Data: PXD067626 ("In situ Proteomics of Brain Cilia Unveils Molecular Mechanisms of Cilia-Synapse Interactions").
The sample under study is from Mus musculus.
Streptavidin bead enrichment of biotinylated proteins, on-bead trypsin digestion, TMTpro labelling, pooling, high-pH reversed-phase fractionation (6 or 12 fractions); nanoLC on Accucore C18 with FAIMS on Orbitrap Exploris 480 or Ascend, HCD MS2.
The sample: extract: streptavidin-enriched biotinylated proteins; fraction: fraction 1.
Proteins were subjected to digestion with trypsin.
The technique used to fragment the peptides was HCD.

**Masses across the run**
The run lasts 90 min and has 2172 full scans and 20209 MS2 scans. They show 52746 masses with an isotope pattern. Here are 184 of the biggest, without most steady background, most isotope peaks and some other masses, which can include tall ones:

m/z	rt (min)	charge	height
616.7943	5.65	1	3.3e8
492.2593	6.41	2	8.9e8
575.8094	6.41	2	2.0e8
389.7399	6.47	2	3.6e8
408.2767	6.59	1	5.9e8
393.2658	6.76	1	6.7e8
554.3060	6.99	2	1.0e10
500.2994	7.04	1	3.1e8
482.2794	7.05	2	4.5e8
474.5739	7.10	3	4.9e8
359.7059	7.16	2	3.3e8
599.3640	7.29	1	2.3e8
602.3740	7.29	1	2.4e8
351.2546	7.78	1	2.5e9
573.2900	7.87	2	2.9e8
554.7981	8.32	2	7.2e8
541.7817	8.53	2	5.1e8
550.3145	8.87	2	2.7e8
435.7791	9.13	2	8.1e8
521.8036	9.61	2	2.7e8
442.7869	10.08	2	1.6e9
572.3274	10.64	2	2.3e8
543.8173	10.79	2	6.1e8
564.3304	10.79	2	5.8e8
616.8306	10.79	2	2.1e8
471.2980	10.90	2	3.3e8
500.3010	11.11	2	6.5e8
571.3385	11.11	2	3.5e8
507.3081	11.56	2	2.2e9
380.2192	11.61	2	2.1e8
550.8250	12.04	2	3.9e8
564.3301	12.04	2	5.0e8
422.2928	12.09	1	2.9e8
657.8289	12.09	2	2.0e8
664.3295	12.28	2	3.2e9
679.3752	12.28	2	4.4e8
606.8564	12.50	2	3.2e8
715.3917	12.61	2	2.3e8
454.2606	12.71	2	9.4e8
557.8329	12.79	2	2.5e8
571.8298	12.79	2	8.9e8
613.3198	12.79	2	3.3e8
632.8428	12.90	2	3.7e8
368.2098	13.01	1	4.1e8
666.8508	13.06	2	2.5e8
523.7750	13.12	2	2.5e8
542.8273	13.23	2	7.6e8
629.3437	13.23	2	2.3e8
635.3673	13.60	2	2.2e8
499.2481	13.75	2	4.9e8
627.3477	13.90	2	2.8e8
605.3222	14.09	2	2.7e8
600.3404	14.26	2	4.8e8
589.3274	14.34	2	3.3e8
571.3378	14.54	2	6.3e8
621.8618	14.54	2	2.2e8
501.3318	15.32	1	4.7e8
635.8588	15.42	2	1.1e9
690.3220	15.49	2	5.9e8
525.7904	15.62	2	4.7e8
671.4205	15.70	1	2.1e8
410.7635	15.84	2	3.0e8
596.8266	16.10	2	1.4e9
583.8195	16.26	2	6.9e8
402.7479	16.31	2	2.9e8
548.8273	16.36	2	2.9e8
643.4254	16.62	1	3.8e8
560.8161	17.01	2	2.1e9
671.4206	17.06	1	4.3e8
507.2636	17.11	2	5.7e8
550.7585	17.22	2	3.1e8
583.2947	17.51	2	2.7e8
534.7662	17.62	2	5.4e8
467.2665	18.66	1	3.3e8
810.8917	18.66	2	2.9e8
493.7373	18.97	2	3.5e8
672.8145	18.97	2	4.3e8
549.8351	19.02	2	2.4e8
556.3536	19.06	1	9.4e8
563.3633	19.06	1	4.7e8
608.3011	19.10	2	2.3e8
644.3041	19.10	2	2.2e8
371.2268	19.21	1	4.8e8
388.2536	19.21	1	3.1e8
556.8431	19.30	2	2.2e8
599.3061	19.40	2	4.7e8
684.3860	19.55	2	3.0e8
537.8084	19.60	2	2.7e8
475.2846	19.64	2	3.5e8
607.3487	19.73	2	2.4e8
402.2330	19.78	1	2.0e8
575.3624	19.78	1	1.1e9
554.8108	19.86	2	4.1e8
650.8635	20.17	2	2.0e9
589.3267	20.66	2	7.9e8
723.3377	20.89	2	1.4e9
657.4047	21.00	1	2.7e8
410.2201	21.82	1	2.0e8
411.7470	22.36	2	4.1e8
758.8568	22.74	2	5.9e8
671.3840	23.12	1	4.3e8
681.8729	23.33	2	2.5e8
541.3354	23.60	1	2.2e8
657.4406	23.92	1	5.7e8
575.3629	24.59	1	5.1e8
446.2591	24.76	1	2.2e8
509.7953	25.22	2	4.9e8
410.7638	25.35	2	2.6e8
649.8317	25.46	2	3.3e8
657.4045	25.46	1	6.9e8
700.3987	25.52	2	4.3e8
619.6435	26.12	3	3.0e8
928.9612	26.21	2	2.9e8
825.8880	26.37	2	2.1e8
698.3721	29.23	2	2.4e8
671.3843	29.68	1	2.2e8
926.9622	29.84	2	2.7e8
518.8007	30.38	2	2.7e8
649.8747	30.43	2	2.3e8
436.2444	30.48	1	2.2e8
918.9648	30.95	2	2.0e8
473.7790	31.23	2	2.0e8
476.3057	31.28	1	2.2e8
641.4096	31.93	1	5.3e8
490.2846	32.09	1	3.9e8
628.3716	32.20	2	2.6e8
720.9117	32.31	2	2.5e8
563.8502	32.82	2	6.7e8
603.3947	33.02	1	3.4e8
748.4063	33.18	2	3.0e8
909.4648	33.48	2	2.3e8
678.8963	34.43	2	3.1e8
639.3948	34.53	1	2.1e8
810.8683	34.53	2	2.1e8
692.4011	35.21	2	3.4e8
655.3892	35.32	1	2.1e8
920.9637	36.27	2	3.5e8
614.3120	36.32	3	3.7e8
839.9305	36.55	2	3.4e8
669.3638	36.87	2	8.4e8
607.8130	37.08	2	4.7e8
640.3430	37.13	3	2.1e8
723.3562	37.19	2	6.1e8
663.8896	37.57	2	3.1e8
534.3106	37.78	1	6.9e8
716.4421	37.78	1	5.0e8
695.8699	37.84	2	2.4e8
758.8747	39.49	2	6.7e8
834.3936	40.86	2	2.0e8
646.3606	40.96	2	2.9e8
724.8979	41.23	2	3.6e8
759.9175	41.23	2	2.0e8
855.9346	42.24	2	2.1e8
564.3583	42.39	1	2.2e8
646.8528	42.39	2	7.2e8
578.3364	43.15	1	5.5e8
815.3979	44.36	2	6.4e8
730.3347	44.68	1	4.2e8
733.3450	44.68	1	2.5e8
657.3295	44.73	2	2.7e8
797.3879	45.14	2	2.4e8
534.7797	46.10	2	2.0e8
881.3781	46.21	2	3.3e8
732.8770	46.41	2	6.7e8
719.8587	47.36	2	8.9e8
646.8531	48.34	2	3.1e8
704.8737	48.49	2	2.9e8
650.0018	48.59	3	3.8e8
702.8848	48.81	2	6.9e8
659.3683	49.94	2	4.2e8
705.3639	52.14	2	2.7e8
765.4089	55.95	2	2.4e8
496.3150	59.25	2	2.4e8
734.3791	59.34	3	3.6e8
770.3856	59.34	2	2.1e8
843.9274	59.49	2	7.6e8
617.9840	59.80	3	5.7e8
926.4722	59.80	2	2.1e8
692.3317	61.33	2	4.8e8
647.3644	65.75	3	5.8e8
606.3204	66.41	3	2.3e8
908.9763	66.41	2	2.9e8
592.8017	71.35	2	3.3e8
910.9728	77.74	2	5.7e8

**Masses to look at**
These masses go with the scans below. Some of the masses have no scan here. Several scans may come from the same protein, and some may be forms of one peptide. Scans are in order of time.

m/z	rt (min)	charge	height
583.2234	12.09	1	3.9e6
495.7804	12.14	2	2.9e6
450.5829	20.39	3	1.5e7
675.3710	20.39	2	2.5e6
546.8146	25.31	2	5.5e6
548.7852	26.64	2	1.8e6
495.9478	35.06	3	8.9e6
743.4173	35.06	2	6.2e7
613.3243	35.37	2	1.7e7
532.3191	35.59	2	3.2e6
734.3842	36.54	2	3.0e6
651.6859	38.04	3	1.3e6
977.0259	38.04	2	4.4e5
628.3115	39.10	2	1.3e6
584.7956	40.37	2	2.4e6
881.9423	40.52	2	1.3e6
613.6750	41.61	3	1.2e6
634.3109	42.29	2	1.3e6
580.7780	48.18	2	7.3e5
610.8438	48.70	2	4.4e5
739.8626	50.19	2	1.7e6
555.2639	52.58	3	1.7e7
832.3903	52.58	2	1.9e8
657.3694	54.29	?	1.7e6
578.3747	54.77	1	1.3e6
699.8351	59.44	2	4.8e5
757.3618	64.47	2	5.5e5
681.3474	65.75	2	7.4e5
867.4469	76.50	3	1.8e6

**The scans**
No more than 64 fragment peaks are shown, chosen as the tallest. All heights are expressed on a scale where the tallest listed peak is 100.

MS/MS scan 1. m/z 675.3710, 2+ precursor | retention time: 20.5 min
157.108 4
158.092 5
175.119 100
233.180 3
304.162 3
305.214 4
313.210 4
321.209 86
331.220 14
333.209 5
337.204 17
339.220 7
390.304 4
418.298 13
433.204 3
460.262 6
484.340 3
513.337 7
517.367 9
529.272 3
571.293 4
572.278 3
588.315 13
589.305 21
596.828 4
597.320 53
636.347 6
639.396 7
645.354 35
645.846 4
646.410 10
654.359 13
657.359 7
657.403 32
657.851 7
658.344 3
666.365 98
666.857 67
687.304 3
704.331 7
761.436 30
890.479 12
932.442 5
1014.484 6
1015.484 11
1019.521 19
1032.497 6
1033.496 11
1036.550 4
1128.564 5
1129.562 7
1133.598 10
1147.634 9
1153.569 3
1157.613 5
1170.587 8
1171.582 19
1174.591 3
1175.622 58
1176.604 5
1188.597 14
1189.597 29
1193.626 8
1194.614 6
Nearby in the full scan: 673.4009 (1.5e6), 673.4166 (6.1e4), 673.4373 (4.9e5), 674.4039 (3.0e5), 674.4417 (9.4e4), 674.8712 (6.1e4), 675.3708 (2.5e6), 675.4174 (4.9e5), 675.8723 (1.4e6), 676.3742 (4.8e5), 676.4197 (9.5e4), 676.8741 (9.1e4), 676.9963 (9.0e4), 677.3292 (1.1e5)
Peptide: (tmtpro)-LVEDEERR (confidence 99%)
Protein: Cytoplasmic dynein 1 heavy chain 1 (Dync1h1, Q9JHU4)
Annotation: 175.119 y1; 666.365 parent-H2O^2; 666.857 parent-NH3^2; 1175.622 b7; 761.436 b4; 589.305 y4; 1019.521 b6; 331.220 y2; 588.315 b7^2; 418.298 b1; 890.479 b5; 646.410 b3; 517.367 b2; 1147.634 a7; 704.331 y5; 460.262 y3; 1157.613 b7-H2O; 932.442 y7; 158.092 y1-NH3; 313.210 y2-H2O; 571.293 y4-H2O; 305.214 whole tag; 390.304 a1; 157.108 y1-H2O; 687.304 y5-NH3; 572.278 y4-NH3

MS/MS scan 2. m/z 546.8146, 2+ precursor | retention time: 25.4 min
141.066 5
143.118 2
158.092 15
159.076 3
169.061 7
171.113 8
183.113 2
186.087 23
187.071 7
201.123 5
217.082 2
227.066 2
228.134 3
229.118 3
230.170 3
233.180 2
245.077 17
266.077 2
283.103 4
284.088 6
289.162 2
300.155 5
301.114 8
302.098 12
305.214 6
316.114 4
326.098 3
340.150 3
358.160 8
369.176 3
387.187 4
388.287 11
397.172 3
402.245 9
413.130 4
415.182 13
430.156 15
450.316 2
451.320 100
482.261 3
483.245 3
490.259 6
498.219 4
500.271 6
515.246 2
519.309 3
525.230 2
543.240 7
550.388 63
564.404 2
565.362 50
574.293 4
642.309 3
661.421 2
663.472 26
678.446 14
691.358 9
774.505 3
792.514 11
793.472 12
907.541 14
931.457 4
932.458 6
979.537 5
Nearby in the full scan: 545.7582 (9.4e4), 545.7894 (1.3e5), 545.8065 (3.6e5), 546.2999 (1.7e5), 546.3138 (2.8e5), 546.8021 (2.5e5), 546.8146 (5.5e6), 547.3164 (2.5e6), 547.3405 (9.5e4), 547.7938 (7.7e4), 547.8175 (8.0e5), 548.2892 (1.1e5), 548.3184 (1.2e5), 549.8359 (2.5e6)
Peptide: LGEDLNK(tmtpro) (confidence 99%)
Protein: Cytoplasmic dynein 1 heavy chain 1 (Dync1h1, Q9JHU4)
Annotation: 451.320 y1; 565.362 y2; 678.446 y3; 415.182 b4; 793.472 y4; 302.098 internal GED; 358.160 internal EDL; 171.113 b2; 284.088 internal GED-H2O; 305.214 whole tag; 300.155 b3; 979.537 y6; 387.187 a4; 397.172 b4-H2O; 642.309 b6; 340.150 internal EDL-H2O; 661.421 y3-NH3; 143.118 a2

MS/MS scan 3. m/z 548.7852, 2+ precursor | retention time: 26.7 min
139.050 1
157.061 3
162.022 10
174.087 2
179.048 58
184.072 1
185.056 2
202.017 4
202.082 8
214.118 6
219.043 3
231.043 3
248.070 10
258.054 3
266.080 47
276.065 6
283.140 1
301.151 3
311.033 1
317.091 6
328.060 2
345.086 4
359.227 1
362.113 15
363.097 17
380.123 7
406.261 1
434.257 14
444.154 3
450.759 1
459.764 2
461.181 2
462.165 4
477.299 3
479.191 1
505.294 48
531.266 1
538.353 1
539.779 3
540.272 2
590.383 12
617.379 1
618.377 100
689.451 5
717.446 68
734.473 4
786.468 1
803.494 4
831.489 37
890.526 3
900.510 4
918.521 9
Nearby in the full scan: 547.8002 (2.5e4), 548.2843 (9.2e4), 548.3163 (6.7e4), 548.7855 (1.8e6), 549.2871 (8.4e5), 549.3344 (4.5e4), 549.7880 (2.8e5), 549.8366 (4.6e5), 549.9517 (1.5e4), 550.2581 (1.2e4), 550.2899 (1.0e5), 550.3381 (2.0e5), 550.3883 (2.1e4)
Peptide: (tmtpro)-EAIVNSC(cam) (confidence 99%)
Protein: Cytoplasmic dynein 1 heavy chain 1 (Dync1h1, Q9JHU4)
Annotation: 618.377 b3; 717.446 b4; 179.048 y1; 505.294 b2; 266.080 y2; 831.489 b5; 363.097 y3-NH3; 362.113 y3-H2O; 434.257 b1; 590.383 a3; 248.070 y2-H2O; 918.521 b6; 202.082 internal NS; 380.123 y3; 214.118 internal VN; 689.451 a4; 462.165 y4-NH3; 803.494 a5; 900.510 b6-H2O; 301.151 internal VNS; 539.779 parent-H2O^2; 890.526 a6; 477.299 a2; 174.087 internal NS-CO; 461.181 y4-H2O; 540.272 parent-NH3^2; 283.140 internal VNS-H2O; 184.072 internal NS-H2O; 406.261 a1; 479.191 y4

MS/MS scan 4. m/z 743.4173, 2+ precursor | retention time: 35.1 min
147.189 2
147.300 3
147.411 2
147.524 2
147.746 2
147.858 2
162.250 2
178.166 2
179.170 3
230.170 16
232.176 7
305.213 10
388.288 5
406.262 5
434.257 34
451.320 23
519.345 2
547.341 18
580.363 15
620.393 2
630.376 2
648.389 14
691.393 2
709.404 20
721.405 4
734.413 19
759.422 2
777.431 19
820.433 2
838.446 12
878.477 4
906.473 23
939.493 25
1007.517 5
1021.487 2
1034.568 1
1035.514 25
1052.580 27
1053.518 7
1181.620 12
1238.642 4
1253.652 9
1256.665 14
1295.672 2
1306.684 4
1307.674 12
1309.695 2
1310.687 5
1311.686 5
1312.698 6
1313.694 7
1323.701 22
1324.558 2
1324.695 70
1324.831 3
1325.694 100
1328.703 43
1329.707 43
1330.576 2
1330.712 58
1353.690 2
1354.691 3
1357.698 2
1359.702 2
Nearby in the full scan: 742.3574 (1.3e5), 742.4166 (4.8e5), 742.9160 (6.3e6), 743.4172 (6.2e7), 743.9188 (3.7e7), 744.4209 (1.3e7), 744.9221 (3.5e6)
Peptide: (tmtpro)-ELTEEEK(tmtpro) (confidence 99%)
Protein: Cytoplasmic dynein 1 heavy chain 1 (Dync1h1, Q9JHU4) (or a close relative)
Annotation: 434.257 b1; 1052.580 y6; 1035.514 b6; 939.493 y5; 451.320 y1; 906.473 b5; 709.404 y3; 734.413 parent-H2O^2; 777.431 b4; 547.341 b2; 580.363 y2; 648.389 b3; 838.446 y4; 305.213 whole tag; 406.262 a1; 1007.517 a6; 878.477 a5; 759.422 b4-H2O; 620.393 a3; 630.376 b3-H2O; 820.433 y4-H2O; 691.393 y3-H2O; 519.345 a2; 1034.568 y6-H2O

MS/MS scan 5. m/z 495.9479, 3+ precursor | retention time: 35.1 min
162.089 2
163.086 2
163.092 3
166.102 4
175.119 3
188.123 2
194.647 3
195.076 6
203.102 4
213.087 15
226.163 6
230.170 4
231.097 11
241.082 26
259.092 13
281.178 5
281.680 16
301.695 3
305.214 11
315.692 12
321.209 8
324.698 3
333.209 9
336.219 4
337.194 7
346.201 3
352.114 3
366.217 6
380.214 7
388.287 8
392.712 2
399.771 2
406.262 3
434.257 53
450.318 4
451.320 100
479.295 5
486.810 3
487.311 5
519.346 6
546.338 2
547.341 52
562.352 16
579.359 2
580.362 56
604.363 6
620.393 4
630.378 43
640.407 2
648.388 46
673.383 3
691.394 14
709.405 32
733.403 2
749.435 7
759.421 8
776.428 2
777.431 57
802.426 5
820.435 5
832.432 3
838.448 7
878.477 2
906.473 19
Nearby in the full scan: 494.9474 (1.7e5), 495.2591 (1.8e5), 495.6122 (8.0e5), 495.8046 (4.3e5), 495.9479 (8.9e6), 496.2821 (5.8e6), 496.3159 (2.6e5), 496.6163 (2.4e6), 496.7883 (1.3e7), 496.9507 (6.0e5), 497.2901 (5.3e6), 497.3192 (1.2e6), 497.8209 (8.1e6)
Same neutral mass as scan 4, at another charge and at about the same time. The peaks in common include scan 4's b2, b3, b4, b5, y1, y2, y3 and y4.
Peptide: (tmtpro)-ELTEEEK(tmtpro) (confidence 99%)
Protein: Cytoplasmic dynein 1 heavy chain 1 (Dync1h1, Q9JHU4) (or a close relative)
Annotation: 451.320 y1; 777.431 b4; 580.362 y2; 434.257 b1; 547.341 b2; 648.388 b3; 630.378 b3-H2O; 709.405 y3; 241.082 internal EE-H2O; 906.473 b5; 562.352 y2-H2O; 281.680 y2-H2O^2; 213.087 internal TE-H2O; 691.394 y3-H2O; 259.092 internal EE; 231.097 internal TE; 305.214 whole tag; 759.421 b4-H2O; 838.448 y4; 749.435 a4; 226.163 y1^2; 519.346 a2; 820.435 y4-H2O; 620.393 a3; 203.102 internal TE-CO; 406.262 a1; 346.201 y3-H2O^2; 878.477 a5

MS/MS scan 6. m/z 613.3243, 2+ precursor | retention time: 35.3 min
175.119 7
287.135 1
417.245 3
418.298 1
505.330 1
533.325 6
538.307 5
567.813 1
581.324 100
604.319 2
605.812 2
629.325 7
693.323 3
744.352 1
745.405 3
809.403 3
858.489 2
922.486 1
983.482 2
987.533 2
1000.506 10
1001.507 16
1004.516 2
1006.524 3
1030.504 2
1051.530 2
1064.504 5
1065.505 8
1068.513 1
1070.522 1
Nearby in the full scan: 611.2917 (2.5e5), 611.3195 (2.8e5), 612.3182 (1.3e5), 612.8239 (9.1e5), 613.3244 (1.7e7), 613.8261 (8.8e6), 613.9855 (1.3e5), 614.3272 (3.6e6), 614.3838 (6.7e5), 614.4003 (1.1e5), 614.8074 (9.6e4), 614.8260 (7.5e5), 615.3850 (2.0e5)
Peptide: (tmtpro)-LDM(ox)EIER (confidence 90%)
Protein: Cytoplasmic dynein 1 heavy chain 1 (Dync1h1, Q9JHU4)
Annotation: 581.324 parent-CH4SO^2; 175.119 y1; 629.325 y5-CH4SO; 533.325 b2; 745.405 b4-CH4SO; 809.403 b4; 417.245 y3; 693.323 y5; 987.533 b6-CH4SO; 604.319 parent-H2O^2; 858.489 b5-CH4SO; 1051.530 b6; 505.330 a2; 418.298 b1; 744.352 y6-CH4SO; 922.486 b5; 287.135 y2-NH3

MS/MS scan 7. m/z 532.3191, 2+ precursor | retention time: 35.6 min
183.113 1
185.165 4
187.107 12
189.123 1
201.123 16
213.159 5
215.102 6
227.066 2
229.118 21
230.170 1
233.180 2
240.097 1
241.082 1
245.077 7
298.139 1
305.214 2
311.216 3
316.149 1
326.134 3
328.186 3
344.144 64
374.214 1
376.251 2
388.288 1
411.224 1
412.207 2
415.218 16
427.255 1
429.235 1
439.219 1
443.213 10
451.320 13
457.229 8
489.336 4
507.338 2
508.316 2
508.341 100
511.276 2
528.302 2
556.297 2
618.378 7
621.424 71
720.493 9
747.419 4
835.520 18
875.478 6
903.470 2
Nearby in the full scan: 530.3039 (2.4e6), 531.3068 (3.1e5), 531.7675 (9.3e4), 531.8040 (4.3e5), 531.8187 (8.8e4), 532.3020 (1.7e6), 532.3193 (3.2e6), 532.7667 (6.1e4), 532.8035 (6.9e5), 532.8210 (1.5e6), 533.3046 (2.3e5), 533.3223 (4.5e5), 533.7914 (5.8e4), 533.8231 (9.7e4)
Peptide: VEDVLGK(tmtpro) (confidence 98%)
Protein: Cytoplasmic dynein 1 heavy chain 1 (Dync1h1, Q9JHU4)
Annotation: 508.341 y2; 621.424 y3; 344.144 b3; 229.118 b2; 835.520 y5; 201.123 a2; 415.218 a4; 451.320 y1; 187.107 internal DV-CO; 443.213 b4; 720.493 y4; 457.229 internal EDVL; 245.077 internal ED; 215.102 internal DV; 213.159 internal VL; 185.165 internal VL-CO; 326.134 b3-H2O; 328.186 internal DVL; 556.297 b5; 528.302 a5; 227.066 internal ED-H2O; 305.214 whole tag; 316.149 a3

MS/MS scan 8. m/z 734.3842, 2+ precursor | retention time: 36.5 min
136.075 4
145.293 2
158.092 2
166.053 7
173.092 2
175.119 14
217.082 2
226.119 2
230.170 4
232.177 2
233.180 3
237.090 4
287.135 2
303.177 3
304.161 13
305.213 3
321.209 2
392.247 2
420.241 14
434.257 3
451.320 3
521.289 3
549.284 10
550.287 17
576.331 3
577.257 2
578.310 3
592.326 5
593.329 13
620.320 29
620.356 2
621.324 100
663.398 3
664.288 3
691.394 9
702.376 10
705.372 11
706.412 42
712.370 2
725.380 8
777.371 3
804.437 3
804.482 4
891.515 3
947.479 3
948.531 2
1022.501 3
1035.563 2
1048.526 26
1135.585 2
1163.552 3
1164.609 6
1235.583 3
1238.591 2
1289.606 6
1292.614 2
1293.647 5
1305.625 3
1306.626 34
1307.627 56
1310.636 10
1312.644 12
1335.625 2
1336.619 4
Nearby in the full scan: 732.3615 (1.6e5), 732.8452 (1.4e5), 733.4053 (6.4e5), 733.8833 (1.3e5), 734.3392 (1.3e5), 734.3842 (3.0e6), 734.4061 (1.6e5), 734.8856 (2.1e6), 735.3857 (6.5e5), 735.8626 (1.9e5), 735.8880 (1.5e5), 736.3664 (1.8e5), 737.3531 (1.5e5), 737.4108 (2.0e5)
Peptide: (tmtpro)-DTGLLSGSEER (confidence 99%)
Protein: Cytoplasmic dynein 1 heavy chain 1 (Dync1h1, Q9JHU4)
Annotation: 1048.526 y10; 175.119 y1; 420.241 b1; 304.161 y2; 691.394 b4; 725.380 parent-H2O^2; 1164.609 b9; 1293.647 b10; 804.482 b5; 305.213 whole tag; 664.288 y6; 947.479 y9; 578.310 b3; 891.515 b6; 663.398 a4; 521.289 b2; 777.371 y7; 1035.563 b8; 577.257 y5; 158.092 y1-NH3; 948.531 b7; 287.135 y2-NH3; 392.247 a1

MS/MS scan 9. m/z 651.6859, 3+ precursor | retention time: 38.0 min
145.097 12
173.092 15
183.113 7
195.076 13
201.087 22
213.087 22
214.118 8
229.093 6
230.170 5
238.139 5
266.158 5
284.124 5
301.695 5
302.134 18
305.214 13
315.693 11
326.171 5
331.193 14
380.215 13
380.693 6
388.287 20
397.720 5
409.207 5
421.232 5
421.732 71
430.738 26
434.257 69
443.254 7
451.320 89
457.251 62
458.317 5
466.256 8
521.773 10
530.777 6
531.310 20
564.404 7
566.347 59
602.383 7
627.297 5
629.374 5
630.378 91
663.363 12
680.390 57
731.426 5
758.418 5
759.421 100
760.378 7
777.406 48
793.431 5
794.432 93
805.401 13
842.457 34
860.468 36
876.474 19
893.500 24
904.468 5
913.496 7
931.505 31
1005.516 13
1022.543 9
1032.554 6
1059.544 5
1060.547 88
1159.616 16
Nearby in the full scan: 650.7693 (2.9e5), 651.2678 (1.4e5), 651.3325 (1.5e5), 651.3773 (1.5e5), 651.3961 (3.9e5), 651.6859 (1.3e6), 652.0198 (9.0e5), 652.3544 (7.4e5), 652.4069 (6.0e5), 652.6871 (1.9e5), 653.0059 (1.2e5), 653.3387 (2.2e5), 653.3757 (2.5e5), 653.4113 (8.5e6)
Peptide: (tmtpro)-EPVETAEVNNDK(tmtpro) (confidence 99%)
Protein: Anamorsin (Ciapin1, Q8WTY4)
Annotation: 759.421 b4; 794.432 y4; 630.378 b3; 451.320 y1; 1060.547 b7; 434.257 b1; 566.347 y2; 680.390 y3; 777.406 y4-NH3; 860.468 b5; 842.457 b5-H2O; 931.505 b6; 893.500 y5; 201.087 internal AE; 531.310 b2; 876.474 y5-NH3; 302.134 internal ETA; 1159.616 b8; 173.092 internal TA; 305.214 whole tag; 1005.516 y6-NH3; 145.097 internal TA-CO; 663.363 y3-NH3; 1022.543 y6; 214.118 internal VN; 913.496 b6-H2O; 602.383 a3; 1032.554 a7; 229.093 internal NN; 326.171 internal PVE; 284.124 internal ETA-H2O; 731.426 a4; 627.297 internal PVETAE; 397.720 y4^2

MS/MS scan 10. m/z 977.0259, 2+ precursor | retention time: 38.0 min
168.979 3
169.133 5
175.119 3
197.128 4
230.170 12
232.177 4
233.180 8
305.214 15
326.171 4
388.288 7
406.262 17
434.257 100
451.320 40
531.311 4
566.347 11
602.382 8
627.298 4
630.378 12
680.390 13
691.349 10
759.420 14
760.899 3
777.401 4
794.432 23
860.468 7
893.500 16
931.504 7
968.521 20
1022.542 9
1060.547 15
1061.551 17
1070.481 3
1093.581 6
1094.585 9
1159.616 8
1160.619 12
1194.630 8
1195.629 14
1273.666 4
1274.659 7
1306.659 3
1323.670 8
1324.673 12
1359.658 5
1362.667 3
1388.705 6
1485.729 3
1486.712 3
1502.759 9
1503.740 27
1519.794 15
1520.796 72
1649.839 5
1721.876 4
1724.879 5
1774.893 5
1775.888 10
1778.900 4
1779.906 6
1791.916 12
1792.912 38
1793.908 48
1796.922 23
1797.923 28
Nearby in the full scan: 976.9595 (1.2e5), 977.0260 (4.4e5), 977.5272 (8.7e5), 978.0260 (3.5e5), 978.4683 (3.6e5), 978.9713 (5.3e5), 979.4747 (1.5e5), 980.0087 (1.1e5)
Same neutral mass as scan 9, in a different charge state and at about the same time. The peaks in common include scan 9's b7, b8, y1, y2, y3, y4, y5 and y6.
Peptide: (tmtpro)-EPVETAEVNNDK(tmtpro) (confidence 99%)
Protein: Anamorsin (Ciapin1, Q8WTY4)
Annotation: 434.257 b1; 451.320 y1; 794.432 y4; 406.262 a1; 1061.551 b7 13C; 893.500 y5; 305.214 whole tag; 1519.794 y11; 1060.547 b7; 759.420 b4; 680.390 y3; 630.378 b3; 1324.673 y9 13C; 566.347 y2; 1022.542 y6; 1194.630 y8; 1159.616 b8; 1323.670 y9; 602.382 a3; 931.504 b6; 860.468 b5; 1093.581 y7; 169.133 internal PV-CO; 326.171 internal PVE; 627.298 internal PVETAE; 1273.666 b9; 197.128 internal PV; 777.401 y4-NH3; 531.311 b2

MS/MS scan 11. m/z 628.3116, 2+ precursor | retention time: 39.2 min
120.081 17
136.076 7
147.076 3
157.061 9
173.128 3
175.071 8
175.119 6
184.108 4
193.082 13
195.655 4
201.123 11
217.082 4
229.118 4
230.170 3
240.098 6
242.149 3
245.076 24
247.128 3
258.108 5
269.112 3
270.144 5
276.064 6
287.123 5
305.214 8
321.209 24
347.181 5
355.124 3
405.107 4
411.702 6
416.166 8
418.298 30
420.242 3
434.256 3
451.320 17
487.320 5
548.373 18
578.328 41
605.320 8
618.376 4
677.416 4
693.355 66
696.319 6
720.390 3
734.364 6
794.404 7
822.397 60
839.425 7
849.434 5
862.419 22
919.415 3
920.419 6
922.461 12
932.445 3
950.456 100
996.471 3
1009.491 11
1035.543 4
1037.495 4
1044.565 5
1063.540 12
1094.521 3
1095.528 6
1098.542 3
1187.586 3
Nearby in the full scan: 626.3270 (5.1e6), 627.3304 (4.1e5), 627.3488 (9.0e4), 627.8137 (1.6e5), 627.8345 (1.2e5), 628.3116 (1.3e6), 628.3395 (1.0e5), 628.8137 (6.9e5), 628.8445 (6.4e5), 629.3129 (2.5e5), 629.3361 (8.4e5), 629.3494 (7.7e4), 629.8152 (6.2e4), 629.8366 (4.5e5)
Peptide: (tmtpro)-LC(cam)DEQLSS (confidence 99%)
Protein: Cytoplasmic dynein 1 heavy chain 1 (Dync1h1, Q9JHU4)
Annotation: 950.456 b5; 693.355 b3; 822.397 b4; 578.328 b2; 418.298 b1; 245.076 internal DE; 193.082 y2; 922.461 a5; 1063.540 b6; 201.123 internal LS; 175.071 y2-H2O; 305.214 whole tag; 794.404 a4; 240.098 internal EQ-H2O; 276.064 internal C(cam)D; 258.108 internal EQ; 405.107 internal C(cam)DE; 217.082 internal DE-CO; 1035.543 a6; 932.445 b5-H2O; 173.128 internal LS-CO; 242.149 internal QL

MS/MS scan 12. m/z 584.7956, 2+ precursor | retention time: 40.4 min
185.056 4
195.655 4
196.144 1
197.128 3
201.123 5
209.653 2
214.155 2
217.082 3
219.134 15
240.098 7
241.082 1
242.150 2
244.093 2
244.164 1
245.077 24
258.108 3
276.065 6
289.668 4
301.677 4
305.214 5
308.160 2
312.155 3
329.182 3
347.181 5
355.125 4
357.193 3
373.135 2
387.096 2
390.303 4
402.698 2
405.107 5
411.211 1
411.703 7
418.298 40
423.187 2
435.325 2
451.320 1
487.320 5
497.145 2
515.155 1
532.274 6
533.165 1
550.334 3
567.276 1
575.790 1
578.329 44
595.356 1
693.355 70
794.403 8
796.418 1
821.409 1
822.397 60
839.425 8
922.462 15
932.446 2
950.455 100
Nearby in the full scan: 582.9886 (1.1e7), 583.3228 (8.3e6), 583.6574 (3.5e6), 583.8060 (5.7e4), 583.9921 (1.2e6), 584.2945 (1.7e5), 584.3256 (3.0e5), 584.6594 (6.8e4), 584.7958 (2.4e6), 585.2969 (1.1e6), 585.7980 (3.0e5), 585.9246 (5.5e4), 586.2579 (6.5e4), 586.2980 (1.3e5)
Compared with scan 11, this peptide measures about 87.03 Da lighter. Recurring here: that scan's b1, b2, b3, b4 and b5.
Peptide: (tmtpro)-LC(cam)DEQLS (confidence 95%)
Protein: Cytoplasmic dynein 1 heavy chain 1 (Dync1h1, Q9JHU4)
Annotation: 950.455 b5; 693.355 b3; 822.397 b4; 578.329 b2; 418.298 b1; 245.077 internal DE; 922.462 a5; 219.134 y2; 794.403 a4; 240.098 internal EQ-H2O; 276.065 internal C(cam)D; 201.123 y2-H2O; 405.107 internal C(cam)DE; 305.214 whole tag; 390.303 a1; 355.125 internal DEQ-H2O; 217.082 internal DE-CO; 258.108 internal EQ; 550.334 a2; 329.182 y3-H2O; 932.446 b5-H2O; 373.135 internal DEQ; 214.155 internal QL-CO; 387.096 internal C(cam)DE-H2O; 242.150 internal QL; 575.790 parent-H2O^2; 533.165 internal C(cam)DEQ

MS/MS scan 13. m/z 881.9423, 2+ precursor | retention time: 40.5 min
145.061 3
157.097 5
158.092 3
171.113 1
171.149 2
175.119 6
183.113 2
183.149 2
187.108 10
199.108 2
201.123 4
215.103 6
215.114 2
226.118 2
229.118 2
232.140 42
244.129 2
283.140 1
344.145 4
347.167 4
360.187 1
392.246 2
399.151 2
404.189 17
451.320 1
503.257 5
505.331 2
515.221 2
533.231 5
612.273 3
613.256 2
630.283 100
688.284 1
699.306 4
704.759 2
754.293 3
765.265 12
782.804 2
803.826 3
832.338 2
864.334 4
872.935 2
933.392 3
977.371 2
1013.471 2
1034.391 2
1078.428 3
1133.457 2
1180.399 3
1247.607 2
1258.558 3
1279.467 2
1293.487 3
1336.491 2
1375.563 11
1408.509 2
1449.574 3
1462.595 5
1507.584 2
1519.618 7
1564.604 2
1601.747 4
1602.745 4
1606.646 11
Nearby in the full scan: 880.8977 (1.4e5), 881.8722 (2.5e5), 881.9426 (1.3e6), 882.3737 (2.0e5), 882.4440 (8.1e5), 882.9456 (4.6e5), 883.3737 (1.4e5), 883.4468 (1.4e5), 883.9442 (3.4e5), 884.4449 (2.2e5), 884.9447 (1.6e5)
Peptide: (tmtpro)-SIPLDEGEDEAQR (confidence 90%)
Protein: Cytoplasmic dynein 1 heavy chain 1 (Dync1h1, Q9JHU4)
Annotation: 175.119 y1; 503.257 y4; 1258.558 y11; 933.392 y8; 158.092 y1-NH3; 872.935 parent-H2O^2; 505.331 b2; 392.246 b1

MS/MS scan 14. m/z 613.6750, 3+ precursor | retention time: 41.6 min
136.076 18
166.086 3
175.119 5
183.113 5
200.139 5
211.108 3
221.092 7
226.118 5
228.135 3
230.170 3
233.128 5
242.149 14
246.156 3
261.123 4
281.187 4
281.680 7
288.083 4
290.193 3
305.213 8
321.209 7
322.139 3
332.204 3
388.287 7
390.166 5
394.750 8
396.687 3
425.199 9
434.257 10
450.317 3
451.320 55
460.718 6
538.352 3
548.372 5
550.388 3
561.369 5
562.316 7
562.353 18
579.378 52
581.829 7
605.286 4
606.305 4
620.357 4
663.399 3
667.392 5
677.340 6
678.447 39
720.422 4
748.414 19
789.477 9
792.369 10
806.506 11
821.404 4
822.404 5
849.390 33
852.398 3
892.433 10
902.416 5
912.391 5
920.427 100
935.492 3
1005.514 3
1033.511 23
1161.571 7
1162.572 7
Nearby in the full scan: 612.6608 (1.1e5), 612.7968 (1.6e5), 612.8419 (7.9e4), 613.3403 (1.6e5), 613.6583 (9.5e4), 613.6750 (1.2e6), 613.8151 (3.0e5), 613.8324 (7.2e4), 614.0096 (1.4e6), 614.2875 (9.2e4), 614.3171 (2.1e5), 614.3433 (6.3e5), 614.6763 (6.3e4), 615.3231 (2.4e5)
Peptide: (tmtpro)-EQDDGALQVQK(tmtpro) (confidence 99%)
Protein: Myotubularin-related protein 12 (Mtmr12, Q80TA6)
Annotation: 920.427 b6; 451.320 y1; 579.378 y2; 678.447 y3; 849.390 b5; 1033.511 b7; 562.353 y2-NH3; 242.149 internal LQ; 806.506 y4; 892.433 a6; 434.257 b1; 792.369 b4; 789.477 y4-NH3; 305.213 whole tag; 562.316 b2; 1162.572 b8 13C; 1161.571 b8; 281.680 y2-NH3^2; 677.340 b3; 902.416 b6-H2O; 561.369 y2-H2O; 200.139 internal QV-CO; 288.083 internal DDG; 290.193 y2^2; 228.135 internal QV; 1005.514 a7

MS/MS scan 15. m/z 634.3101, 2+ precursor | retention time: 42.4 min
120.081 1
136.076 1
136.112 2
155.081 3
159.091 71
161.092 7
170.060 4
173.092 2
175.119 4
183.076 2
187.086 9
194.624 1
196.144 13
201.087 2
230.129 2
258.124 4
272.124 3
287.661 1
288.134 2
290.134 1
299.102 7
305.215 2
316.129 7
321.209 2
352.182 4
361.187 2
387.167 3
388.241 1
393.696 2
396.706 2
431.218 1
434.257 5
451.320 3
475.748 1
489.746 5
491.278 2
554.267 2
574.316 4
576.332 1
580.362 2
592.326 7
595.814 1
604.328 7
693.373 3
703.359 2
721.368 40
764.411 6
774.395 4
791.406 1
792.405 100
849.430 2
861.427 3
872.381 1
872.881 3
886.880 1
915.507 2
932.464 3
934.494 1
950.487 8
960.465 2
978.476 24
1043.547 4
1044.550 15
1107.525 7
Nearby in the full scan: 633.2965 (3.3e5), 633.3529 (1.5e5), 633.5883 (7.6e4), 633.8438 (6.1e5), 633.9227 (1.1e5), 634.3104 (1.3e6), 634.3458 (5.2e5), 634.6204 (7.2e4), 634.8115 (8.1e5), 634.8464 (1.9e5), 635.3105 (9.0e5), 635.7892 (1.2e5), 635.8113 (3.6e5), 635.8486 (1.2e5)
Peptide: (tmtpro)-EGTEAWEAA (confidence 99%)
Protein: Cytoplasmic dynein 1 heavy chain 1 (Dync1h1, Q9JHU4)
Annotation: 792.405 b5; 159.091 imm W; 721.368 b4; 978.476 b6; 950.487 a6; 316.129 internal WE; 1107.525 b7; 592.326 b3; 161.092 y2; 764.411 a5; 434.257 b1; 774.395 b5-H2O; 258.124 internal AW; 574.316 b3-H2O; 693.373 a4; 272.124 y3-H2O; 387.167 internal EAW; 201.087 internal EA; 183.076 internal EA-H2O; 173.092 internal EA-CO; 703.359 b4-H2O; 305.215 whole tag; 960.465 b6-H2O; 288.134 internal WE-CO; 230.129 internal AW-CO; 491.278 b2; 290.134 y3

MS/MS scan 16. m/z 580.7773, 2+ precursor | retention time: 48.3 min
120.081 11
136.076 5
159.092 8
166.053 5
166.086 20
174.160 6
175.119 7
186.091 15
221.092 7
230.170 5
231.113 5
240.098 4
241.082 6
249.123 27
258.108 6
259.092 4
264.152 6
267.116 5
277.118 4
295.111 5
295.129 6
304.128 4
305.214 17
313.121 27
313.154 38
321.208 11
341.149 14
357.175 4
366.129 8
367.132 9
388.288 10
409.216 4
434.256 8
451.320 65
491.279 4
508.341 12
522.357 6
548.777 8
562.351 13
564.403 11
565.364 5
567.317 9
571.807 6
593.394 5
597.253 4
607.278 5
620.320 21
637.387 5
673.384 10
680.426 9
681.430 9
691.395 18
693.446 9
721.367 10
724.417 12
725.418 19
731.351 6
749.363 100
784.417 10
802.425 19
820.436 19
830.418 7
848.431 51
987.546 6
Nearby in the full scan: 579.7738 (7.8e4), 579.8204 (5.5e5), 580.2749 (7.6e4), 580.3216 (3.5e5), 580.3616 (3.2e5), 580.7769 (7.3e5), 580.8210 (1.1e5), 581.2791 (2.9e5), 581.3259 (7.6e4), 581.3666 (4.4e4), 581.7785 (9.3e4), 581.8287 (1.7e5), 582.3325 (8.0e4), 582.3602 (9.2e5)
Peptide: (tmtpro)-EGEEVM(ox)F (confidence 99%)
Protein: Cytoplasmic dynein 1 heavy chain 1 (Dync1h1, Q9JHU4)
Annotation: 749.363 b4; 848.431 b5; 313.121 y2; 249.123 y2-CH4SO; 620.320 b3; 166.086 y1; 820.436 a5; 305.214 whole tag; 120.081 imm F; 721.367 a4; 434.256 b1; 548.777 parent-CH4SO^2; 830.418 b5-H2O; 731.351 b4-H2O; 295.111 y2-H2O; 491.279 b2

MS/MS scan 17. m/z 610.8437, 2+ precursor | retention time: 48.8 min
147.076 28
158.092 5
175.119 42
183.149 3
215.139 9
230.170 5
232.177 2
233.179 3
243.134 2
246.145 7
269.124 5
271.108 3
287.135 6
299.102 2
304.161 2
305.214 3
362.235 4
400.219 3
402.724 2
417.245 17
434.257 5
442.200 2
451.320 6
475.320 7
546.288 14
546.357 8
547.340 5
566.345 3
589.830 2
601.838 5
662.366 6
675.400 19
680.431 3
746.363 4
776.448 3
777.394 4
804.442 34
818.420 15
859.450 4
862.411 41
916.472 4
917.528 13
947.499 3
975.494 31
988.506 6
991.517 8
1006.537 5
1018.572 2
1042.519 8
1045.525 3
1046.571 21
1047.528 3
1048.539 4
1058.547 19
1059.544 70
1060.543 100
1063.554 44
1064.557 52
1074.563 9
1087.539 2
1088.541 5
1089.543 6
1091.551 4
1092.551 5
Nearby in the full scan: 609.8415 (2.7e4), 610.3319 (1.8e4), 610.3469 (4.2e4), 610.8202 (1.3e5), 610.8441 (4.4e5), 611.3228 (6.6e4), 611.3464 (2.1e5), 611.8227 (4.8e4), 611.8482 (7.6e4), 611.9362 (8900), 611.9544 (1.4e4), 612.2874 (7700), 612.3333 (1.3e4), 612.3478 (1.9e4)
Peptide: (tmtpro)-GLAEELER (confidence 95%)
Protein: Anamorsin (Ciapin1, Q8WTY4)
Annotation: 175.119 y1; 804.442 b5; 1046.571 b7; 675.400 b4; 417.245 y3; 546.288 y4; 917.528 b6; 546.357 b3; 475.320 b2; 287.135 y2-NH3; 601.838 parent-H2O^2; 158.092 y1-NH3; 746.363 y6; 859.450 y7; 362.235 b1; 776.448 a5; 305.214 whole tag; 400.219 y3-NH3; 1018.572 a7; 304.161 y2

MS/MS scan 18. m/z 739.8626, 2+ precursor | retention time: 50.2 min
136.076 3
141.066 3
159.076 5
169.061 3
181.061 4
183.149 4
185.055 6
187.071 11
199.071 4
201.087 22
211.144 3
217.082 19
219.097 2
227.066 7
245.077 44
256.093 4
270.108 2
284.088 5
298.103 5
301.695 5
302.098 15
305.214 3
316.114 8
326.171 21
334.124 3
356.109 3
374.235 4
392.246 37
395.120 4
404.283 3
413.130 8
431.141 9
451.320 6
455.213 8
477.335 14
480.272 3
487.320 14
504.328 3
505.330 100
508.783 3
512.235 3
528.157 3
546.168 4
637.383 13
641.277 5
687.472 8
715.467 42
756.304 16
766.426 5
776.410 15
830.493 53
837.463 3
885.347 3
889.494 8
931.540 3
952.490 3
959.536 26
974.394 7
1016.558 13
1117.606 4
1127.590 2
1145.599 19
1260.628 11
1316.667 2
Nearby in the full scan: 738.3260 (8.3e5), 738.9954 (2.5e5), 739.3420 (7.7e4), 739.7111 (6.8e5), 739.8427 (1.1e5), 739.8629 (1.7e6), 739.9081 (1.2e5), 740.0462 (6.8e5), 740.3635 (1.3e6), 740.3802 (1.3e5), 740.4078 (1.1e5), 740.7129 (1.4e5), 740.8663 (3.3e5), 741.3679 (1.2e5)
Against scan 13, the neutral mass is about 284.16 Da lighter. Recurring here: that scan's b1 and b2. Moved by the same mass: scan 13's y4 to 219.097 (y2 here), y11 to 974.394 (y9 here).
Peptide: (tmtpro)-SIPLDEGEDEA (confidence 99%)
Protein: Cytoplasmic dynein 1 heavy chain 1 (Dync1h1, Q9JHU4)
Annotation: 505.330 b2; 830.493 b5; 245.077 internal DE; 715.467 b4; 392.246 b1; 959.536 b6; 201.087 y2-H2O; 326.171 internal PLD; 1145.599 b8; 217.082 internal DE-CO; 302.098 internal DEG; 487.320 b2-H2O; 477.335 a2; 1016.558 b7; 1260.628 b9; 187.071 internal EG; 431.141 internal DEGE; 687.472 a4; 455.213 internal PLDE; 316.114 y3-H2O; 974.394 y9; 227.066 internal DE-H2O; 159.076 internal EG-CO; 641.277 internal PLDEGE; 284.088 internal DEG-H2O; 1117.606 a8; 183.149 internal IP-CO; 305.214 whole tag; 334.124 y3; 512.235 internal PLDEG; 211.144 internal IP; 169.061 internal EG-H2O; 931.540 a6; 1127.590 b8-H2O; 219.097 y2

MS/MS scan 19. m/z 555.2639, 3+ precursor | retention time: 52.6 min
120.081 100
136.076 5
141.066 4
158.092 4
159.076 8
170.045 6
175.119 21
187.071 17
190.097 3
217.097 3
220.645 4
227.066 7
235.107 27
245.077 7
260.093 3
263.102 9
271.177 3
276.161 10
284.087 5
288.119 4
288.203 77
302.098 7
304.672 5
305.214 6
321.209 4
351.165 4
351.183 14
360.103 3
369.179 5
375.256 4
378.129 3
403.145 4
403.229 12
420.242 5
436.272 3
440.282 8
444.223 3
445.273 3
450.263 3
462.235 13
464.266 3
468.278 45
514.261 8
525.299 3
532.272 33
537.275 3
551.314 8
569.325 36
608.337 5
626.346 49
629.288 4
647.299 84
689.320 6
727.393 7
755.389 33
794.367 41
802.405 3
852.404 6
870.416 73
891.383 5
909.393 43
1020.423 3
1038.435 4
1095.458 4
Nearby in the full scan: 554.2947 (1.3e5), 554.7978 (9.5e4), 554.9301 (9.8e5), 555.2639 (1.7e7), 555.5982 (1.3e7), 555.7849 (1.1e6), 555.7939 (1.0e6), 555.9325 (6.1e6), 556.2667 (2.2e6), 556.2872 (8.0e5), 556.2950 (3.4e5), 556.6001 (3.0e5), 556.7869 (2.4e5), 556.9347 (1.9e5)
Peptide: (tmtpro)-YTGEDFDEDLR (confidence 99%)
Protein: Cytoplasmic dynein 1 heavy chain 1 (Dync1h1, Q9JHU4)
Annotation: 120.081 imm F; 647.299 y5; 288.203 y2; 870.416 b5; 626.346 b3; 468.278 b1; 909.393 y7; 794.367 y6; 569.325 b2; 532.272 y4; 755.389 b4; 235.107 internal DF-CO; 175.119 y1; 187.071 internal GE; 403.229 y3; 263.102 internal DF; 551.314 b2-H2O; 440.282 a1; 514.261 y4-H2O; 159.076 internal TG; 727.393 a4; 302.098 internal GED; 245.077 internal ED; 227.066 internal ED-H2O; 305.214 whole tag; 852.404 b5-H2O; 136.076 imm Y; 608.337 b3-H2O; 284.087 internal GED-H2O; 891.383 y7-H2O; 629.288 y5-H2O; 158.092 y1-NH3; 1038.435 y8; 403.145 internal TGED; 141.066 internal TG-H2O; 1095.458 y9; 288.119 internal TGE; 360.103 internal DED; 1020.423 y8-H2O; 378.129 internal DFD; 271.177 y2-NH3

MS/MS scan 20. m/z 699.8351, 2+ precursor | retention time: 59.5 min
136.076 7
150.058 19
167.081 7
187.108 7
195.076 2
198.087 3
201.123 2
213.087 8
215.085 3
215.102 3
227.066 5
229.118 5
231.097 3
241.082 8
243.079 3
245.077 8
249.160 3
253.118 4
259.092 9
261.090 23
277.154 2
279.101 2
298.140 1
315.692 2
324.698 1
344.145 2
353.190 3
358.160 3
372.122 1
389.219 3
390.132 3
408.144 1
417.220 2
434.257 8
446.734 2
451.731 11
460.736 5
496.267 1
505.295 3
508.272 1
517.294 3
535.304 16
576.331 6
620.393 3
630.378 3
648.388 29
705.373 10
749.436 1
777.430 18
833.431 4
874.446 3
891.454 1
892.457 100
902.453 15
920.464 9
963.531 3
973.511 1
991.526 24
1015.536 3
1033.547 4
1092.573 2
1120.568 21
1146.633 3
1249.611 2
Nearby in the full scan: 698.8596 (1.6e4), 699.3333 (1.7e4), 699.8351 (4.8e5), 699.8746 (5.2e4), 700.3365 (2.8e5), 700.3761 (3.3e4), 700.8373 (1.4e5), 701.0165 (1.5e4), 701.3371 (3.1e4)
Peptide: (tmtpro)-ETIEDVEEM (confidence 99%)
Protein: 26S proteasome non-ATPase regulatory subunit 13 (Psmd13, Q9WVJ2)
Annotation: 892.457 b5; 648.388 b3; 991.526 b6; 261.090 y2-H2O; 1120.568 b7; 150.058 y1; 777.430 b4; 535.304 b2; 259.092 internal EE; 245.077 internal ED; 434.257 b1; 241.082 internal EE-H2O; 187.108 internal DV-CO; 227.066 internal ED-H2O; 229.118 internal VE; 963.531 a6; 874.446 b5-H2O; 231.097 internal EE-CO; 620.393 a3; 358.160 internal IED; 215.102 internal DV; 517.294 b2-H2O; 630.378 b3-H2O; 390.132 y3-H2O; 1249.611 b8; 279.101 y2; 201.123 internal VE-CO; 344.145 internal EDV; 1092.573 a7; 749.436 a4; 408.144 y3; 973.511 b6-H2O

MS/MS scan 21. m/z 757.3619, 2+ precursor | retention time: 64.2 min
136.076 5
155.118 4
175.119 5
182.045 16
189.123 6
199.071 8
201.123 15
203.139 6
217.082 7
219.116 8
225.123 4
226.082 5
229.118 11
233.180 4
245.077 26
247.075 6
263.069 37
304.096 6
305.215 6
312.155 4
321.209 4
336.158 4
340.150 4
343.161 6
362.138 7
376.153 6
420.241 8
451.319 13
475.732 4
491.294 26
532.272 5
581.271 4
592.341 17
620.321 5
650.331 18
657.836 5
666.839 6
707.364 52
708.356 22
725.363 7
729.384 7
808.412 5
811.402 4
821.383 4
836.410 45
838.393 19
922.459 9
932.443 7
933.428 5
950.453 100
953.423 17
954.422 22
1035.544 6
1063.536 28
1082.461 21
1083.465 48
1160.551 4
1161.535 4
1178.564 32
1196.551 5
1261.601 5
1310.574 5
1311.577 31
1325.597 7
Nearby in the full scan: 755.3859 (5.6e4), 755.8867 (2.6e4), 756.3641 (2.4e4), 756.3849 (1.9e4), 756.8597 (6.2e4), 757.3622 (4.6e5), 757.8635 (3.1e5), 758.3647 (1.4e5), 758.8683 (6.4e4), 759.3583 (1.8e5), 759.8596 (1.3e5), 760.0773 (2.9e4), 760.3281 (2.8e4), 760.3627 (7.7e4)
Peptide: (tmtpro)-WTDENIDM(ox)VA (confidence 99%)
Protein: Cytoplasmic dynein 1 heavy chain 1 (Dync1h1, Q9JHU4)
Annotation: 950.453 b5; 707.364 b3; 836.410 b4; 1178.564 b7; 1063.536 b6; 491.294 b1; 592.341 b2; 922.459 a5; 1325.597 b8; 725.363 parent-CH4SO^2; 932.443 b5-H2O; 362.138 internal DM(ox)V; 1035.544 a6; 376.153 internal IDM(ox); 189.123 y2; 305.215 whole tag; 343.161 internal NID; 933.428 b5-NH3; 1261.601 b8-CH4SO; 808.412 a4; 336.158 y3; 1161.535 b7-NH3; 1160.551 b7-H2O

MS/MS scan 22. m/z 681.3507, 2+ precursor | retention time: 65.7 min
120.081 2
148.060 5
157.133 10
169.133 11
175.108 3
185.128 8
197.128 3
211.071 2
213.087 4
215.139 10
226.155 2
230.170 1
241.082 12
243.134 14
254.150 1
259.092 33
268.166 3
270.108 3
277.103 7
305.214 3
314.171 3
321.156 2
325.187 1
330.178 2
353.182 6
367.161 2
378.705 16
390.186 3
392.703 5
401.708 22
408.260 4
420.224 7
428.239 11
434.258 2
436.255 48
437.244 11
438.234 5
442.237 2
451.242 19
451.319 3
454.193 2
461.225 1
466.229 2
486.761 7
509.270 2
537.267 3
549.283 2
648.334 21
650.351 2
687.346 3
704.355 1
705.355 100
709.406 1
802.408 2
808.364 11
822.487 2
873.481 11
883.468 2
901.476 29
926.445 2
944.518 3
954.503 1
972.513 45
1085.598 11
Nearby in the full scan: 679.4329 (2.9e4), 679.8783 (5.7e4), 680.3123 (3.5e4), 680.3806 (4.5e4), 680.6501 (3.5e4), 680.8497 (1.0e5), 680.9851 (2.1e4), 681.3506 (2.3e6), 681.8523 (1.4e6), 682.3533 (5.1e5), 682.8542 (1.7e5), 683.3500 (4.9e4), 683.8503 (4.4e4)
Peptide: (tmtpro)-MPDGPVALEE (confidence 99%)
Protein: Cytoplasmic dynein 1 heavy chain 1 (Dync1h1, Q9JHU4)
Annotation: 705.355 b4; 436.255 b1; 972.513 b7; 259.092 y2-H2O; 901.476 b6; 648.334 b3; 243.134 internal LE; 1085.598 b8; 169.133 internal PV-CO; 873.481 a6; 157.133 internal AL-CO; 215.139 internal LE-CO; 185.128 internal AL; 277.103 y2; 148.060 y1; 408.260 a1; 213.087 internal PD; 390.186 y3; 537.267 internal PDGPVA; 305.214 whole tag; 314.171 internal ALE; 270.108 internal PDG; 687.346 b4-H2O; 197.128 internal PV; 944.518 a7; 268.166 internal PVA; 466.229 internal PDGPV; 926.445 y9; 883.468 b6-H2O; 367.161 internal PDGP; 802.408 b5; 254.150 internal GPV; 461.225 y4; 954.503 b7-H2O; 325.187 internal GPVA

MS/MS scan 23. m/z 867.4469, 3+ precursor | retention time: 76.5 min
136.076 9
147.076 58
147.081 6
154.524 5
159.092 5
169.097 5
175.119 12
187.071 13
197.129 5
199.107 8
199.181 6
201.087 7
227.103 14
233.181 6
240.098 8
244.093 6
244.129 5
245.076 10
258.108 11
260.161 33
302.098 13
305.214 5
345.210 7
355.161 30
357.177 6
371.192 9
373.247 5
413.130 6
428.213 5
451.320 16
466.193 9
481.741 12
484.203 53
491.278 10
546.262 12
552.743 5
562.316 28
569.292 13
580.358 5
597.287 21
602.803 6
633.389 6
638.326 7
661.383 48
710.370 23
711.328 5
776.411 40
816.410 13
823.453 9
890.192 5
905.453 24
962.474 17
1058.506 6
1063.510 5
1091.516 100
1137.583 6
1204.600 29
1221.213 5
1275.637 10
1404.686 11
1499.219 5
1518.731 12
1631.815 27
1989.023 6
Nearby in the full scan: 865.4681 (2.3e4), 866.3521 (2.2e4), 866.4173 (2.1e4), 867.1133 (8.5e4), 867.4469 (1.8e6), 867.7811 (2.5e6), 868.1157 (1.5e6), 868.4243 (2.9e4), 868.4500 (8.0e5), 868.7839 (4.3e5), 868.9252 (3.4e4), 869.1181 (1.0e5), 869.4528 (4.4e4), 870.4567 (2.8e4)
Peptide: (tmtpro)-GEAVDEGEIAENLPEQEILIQ (confidence 99%)
Protein: Cytoplasmic dynein 1 heavy chain 1 (Dync1h1, Q9JHU4)
Annotation: 1091.516 b8; 147.076 y1; 484.203 internal PEQE; 661.383 b4; 776.411 b5; 260.161 y2; 355.161 internal PEQ; 1204.600 b9; 562.316 b3; 1631.815 b13; 905.453 b6; 710.370 internal PEQEIL; 597.287 internal PEQEI; 962.474 b7; 227.103 internal PE; 187.071 internal EG; 302.098 internal DEG; 1518.731 b12; 258.108 internal EQ; 1404.686 b11; 491.278 b2; 245.076 internal DE; 1275.637 b10; 371.192 internal QEI; 240.098 internal EQ-H2O; 199.107 internal PE-CO; 201.087 internal EA; 633.389 a4; 244.093 internal EN; 357.177 internal ENL; 373.247 y3; 428.213 internal IAEN; 305.214 whole tag

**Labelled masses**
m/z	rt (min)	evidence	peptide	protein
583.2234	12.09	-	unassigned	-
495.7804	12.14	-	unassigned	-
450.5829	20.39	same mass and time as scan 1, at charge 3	(tmtpro)-LVEDEERR	Dync1h1
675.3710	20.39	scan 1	(tmtpro)-LVEDEERR	Dync1h1
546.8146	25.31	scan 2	LGEDLNK(tmtpro)	Dync1h1
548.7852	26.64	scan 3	(tmtpro)-EAIVNSC(cam)	Dync1h1
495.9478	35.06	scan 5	(tmtpro)-ELTEEEK(tmtpro)	Dync1h1 (or a close relative)
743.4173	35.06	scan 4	(tmtpro)-ELTEEEK(tmtpro)	Dync1h1 (or a close relative)
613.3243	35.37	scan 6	(tmtpro)-LDM(ox)EIER	Dync1h1
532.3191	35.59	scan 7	VEDVLGK(tmtpro)	Dync1h1
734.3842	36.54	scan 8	(tmtpro)-DTGLLSGSEER	Dync1h1
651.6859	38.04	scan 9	(tmtpro)-EPVETAEVNNDK(tmtpro)	Ciapin1
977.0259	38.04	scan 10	(tmtpro)-EPVETAEVNNDK(tmtpro)	Ciapin1
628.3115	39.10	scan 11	(tmtpro)-LC(cam)DEQLSS	Dync1h1
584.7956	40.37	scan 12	(tmtpro)-LC(cam)DEQLS	Dync1h1
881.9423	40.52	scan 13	(tmtpro)-SIPLDEGEDEAQR	Dync1h1
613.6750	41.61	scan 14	(tmtpro)-EQDDGALQVQK(tmtpro)	Mtmr12
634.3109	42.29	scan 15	(tmtpro)-EGTEAWEAA	Dync1h1
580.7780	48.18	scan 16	(tmtpro)-EGEEVM(ox)F	Dync1h1
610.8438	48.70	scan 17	(tmtpro)-GLAEELER	Ciapin1
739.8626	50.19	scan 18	(tmtpro)-SIPLDEGEDEA	Dync1h1
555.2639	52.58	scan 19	(tmtpro)-YTGEDFDEDLR	Dync1h1
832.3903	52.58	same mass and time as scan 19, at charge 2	(tmtpro)-YTGEDFDEDLR	Dync1h1
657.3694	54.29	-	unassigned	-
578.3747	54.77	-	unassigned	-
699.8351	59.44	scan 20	(tmtpro)-ETIEDVEEM	Psmd13
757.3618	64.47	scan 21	(tmtpro)-WTDENIDM(ox)VA	Dync1h1
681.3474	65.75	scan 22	(tmtpro)-MPDGPVALEE	Dync1h1
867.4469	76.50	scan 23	(tmtpro)-GEAVDEGEIAENLPEQEILIQ	Dync1h1

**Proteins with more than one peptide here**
- Scans 1, 2, 3, 4, 5, 6, 7, 8, 11, 12, 13, 15, 16, 18, 19, 21, 22 and 23: 17 peptides of Cytoplasmic dynein 1 heavy chain 1 (Dync1h1, Q9JHU4). These scans cover residues 539-547, 663-669, 901-907, 1009-1015, 1024-1033, 1070-1076, 1306-1316, 1678-1684, 2073-2080, 2117-2137, 2382-2394, 2835-2852, 2965-2975 and 3139-3145 of its 4644 residues. 1 of the peptides could also come from a close relative.
- Scans 9, 10 and 17: 2 peptides of Anamorsin (Ciapin1, Q8WTY4). These scans cover residues 97-108 and 250-257 of its 309 residues.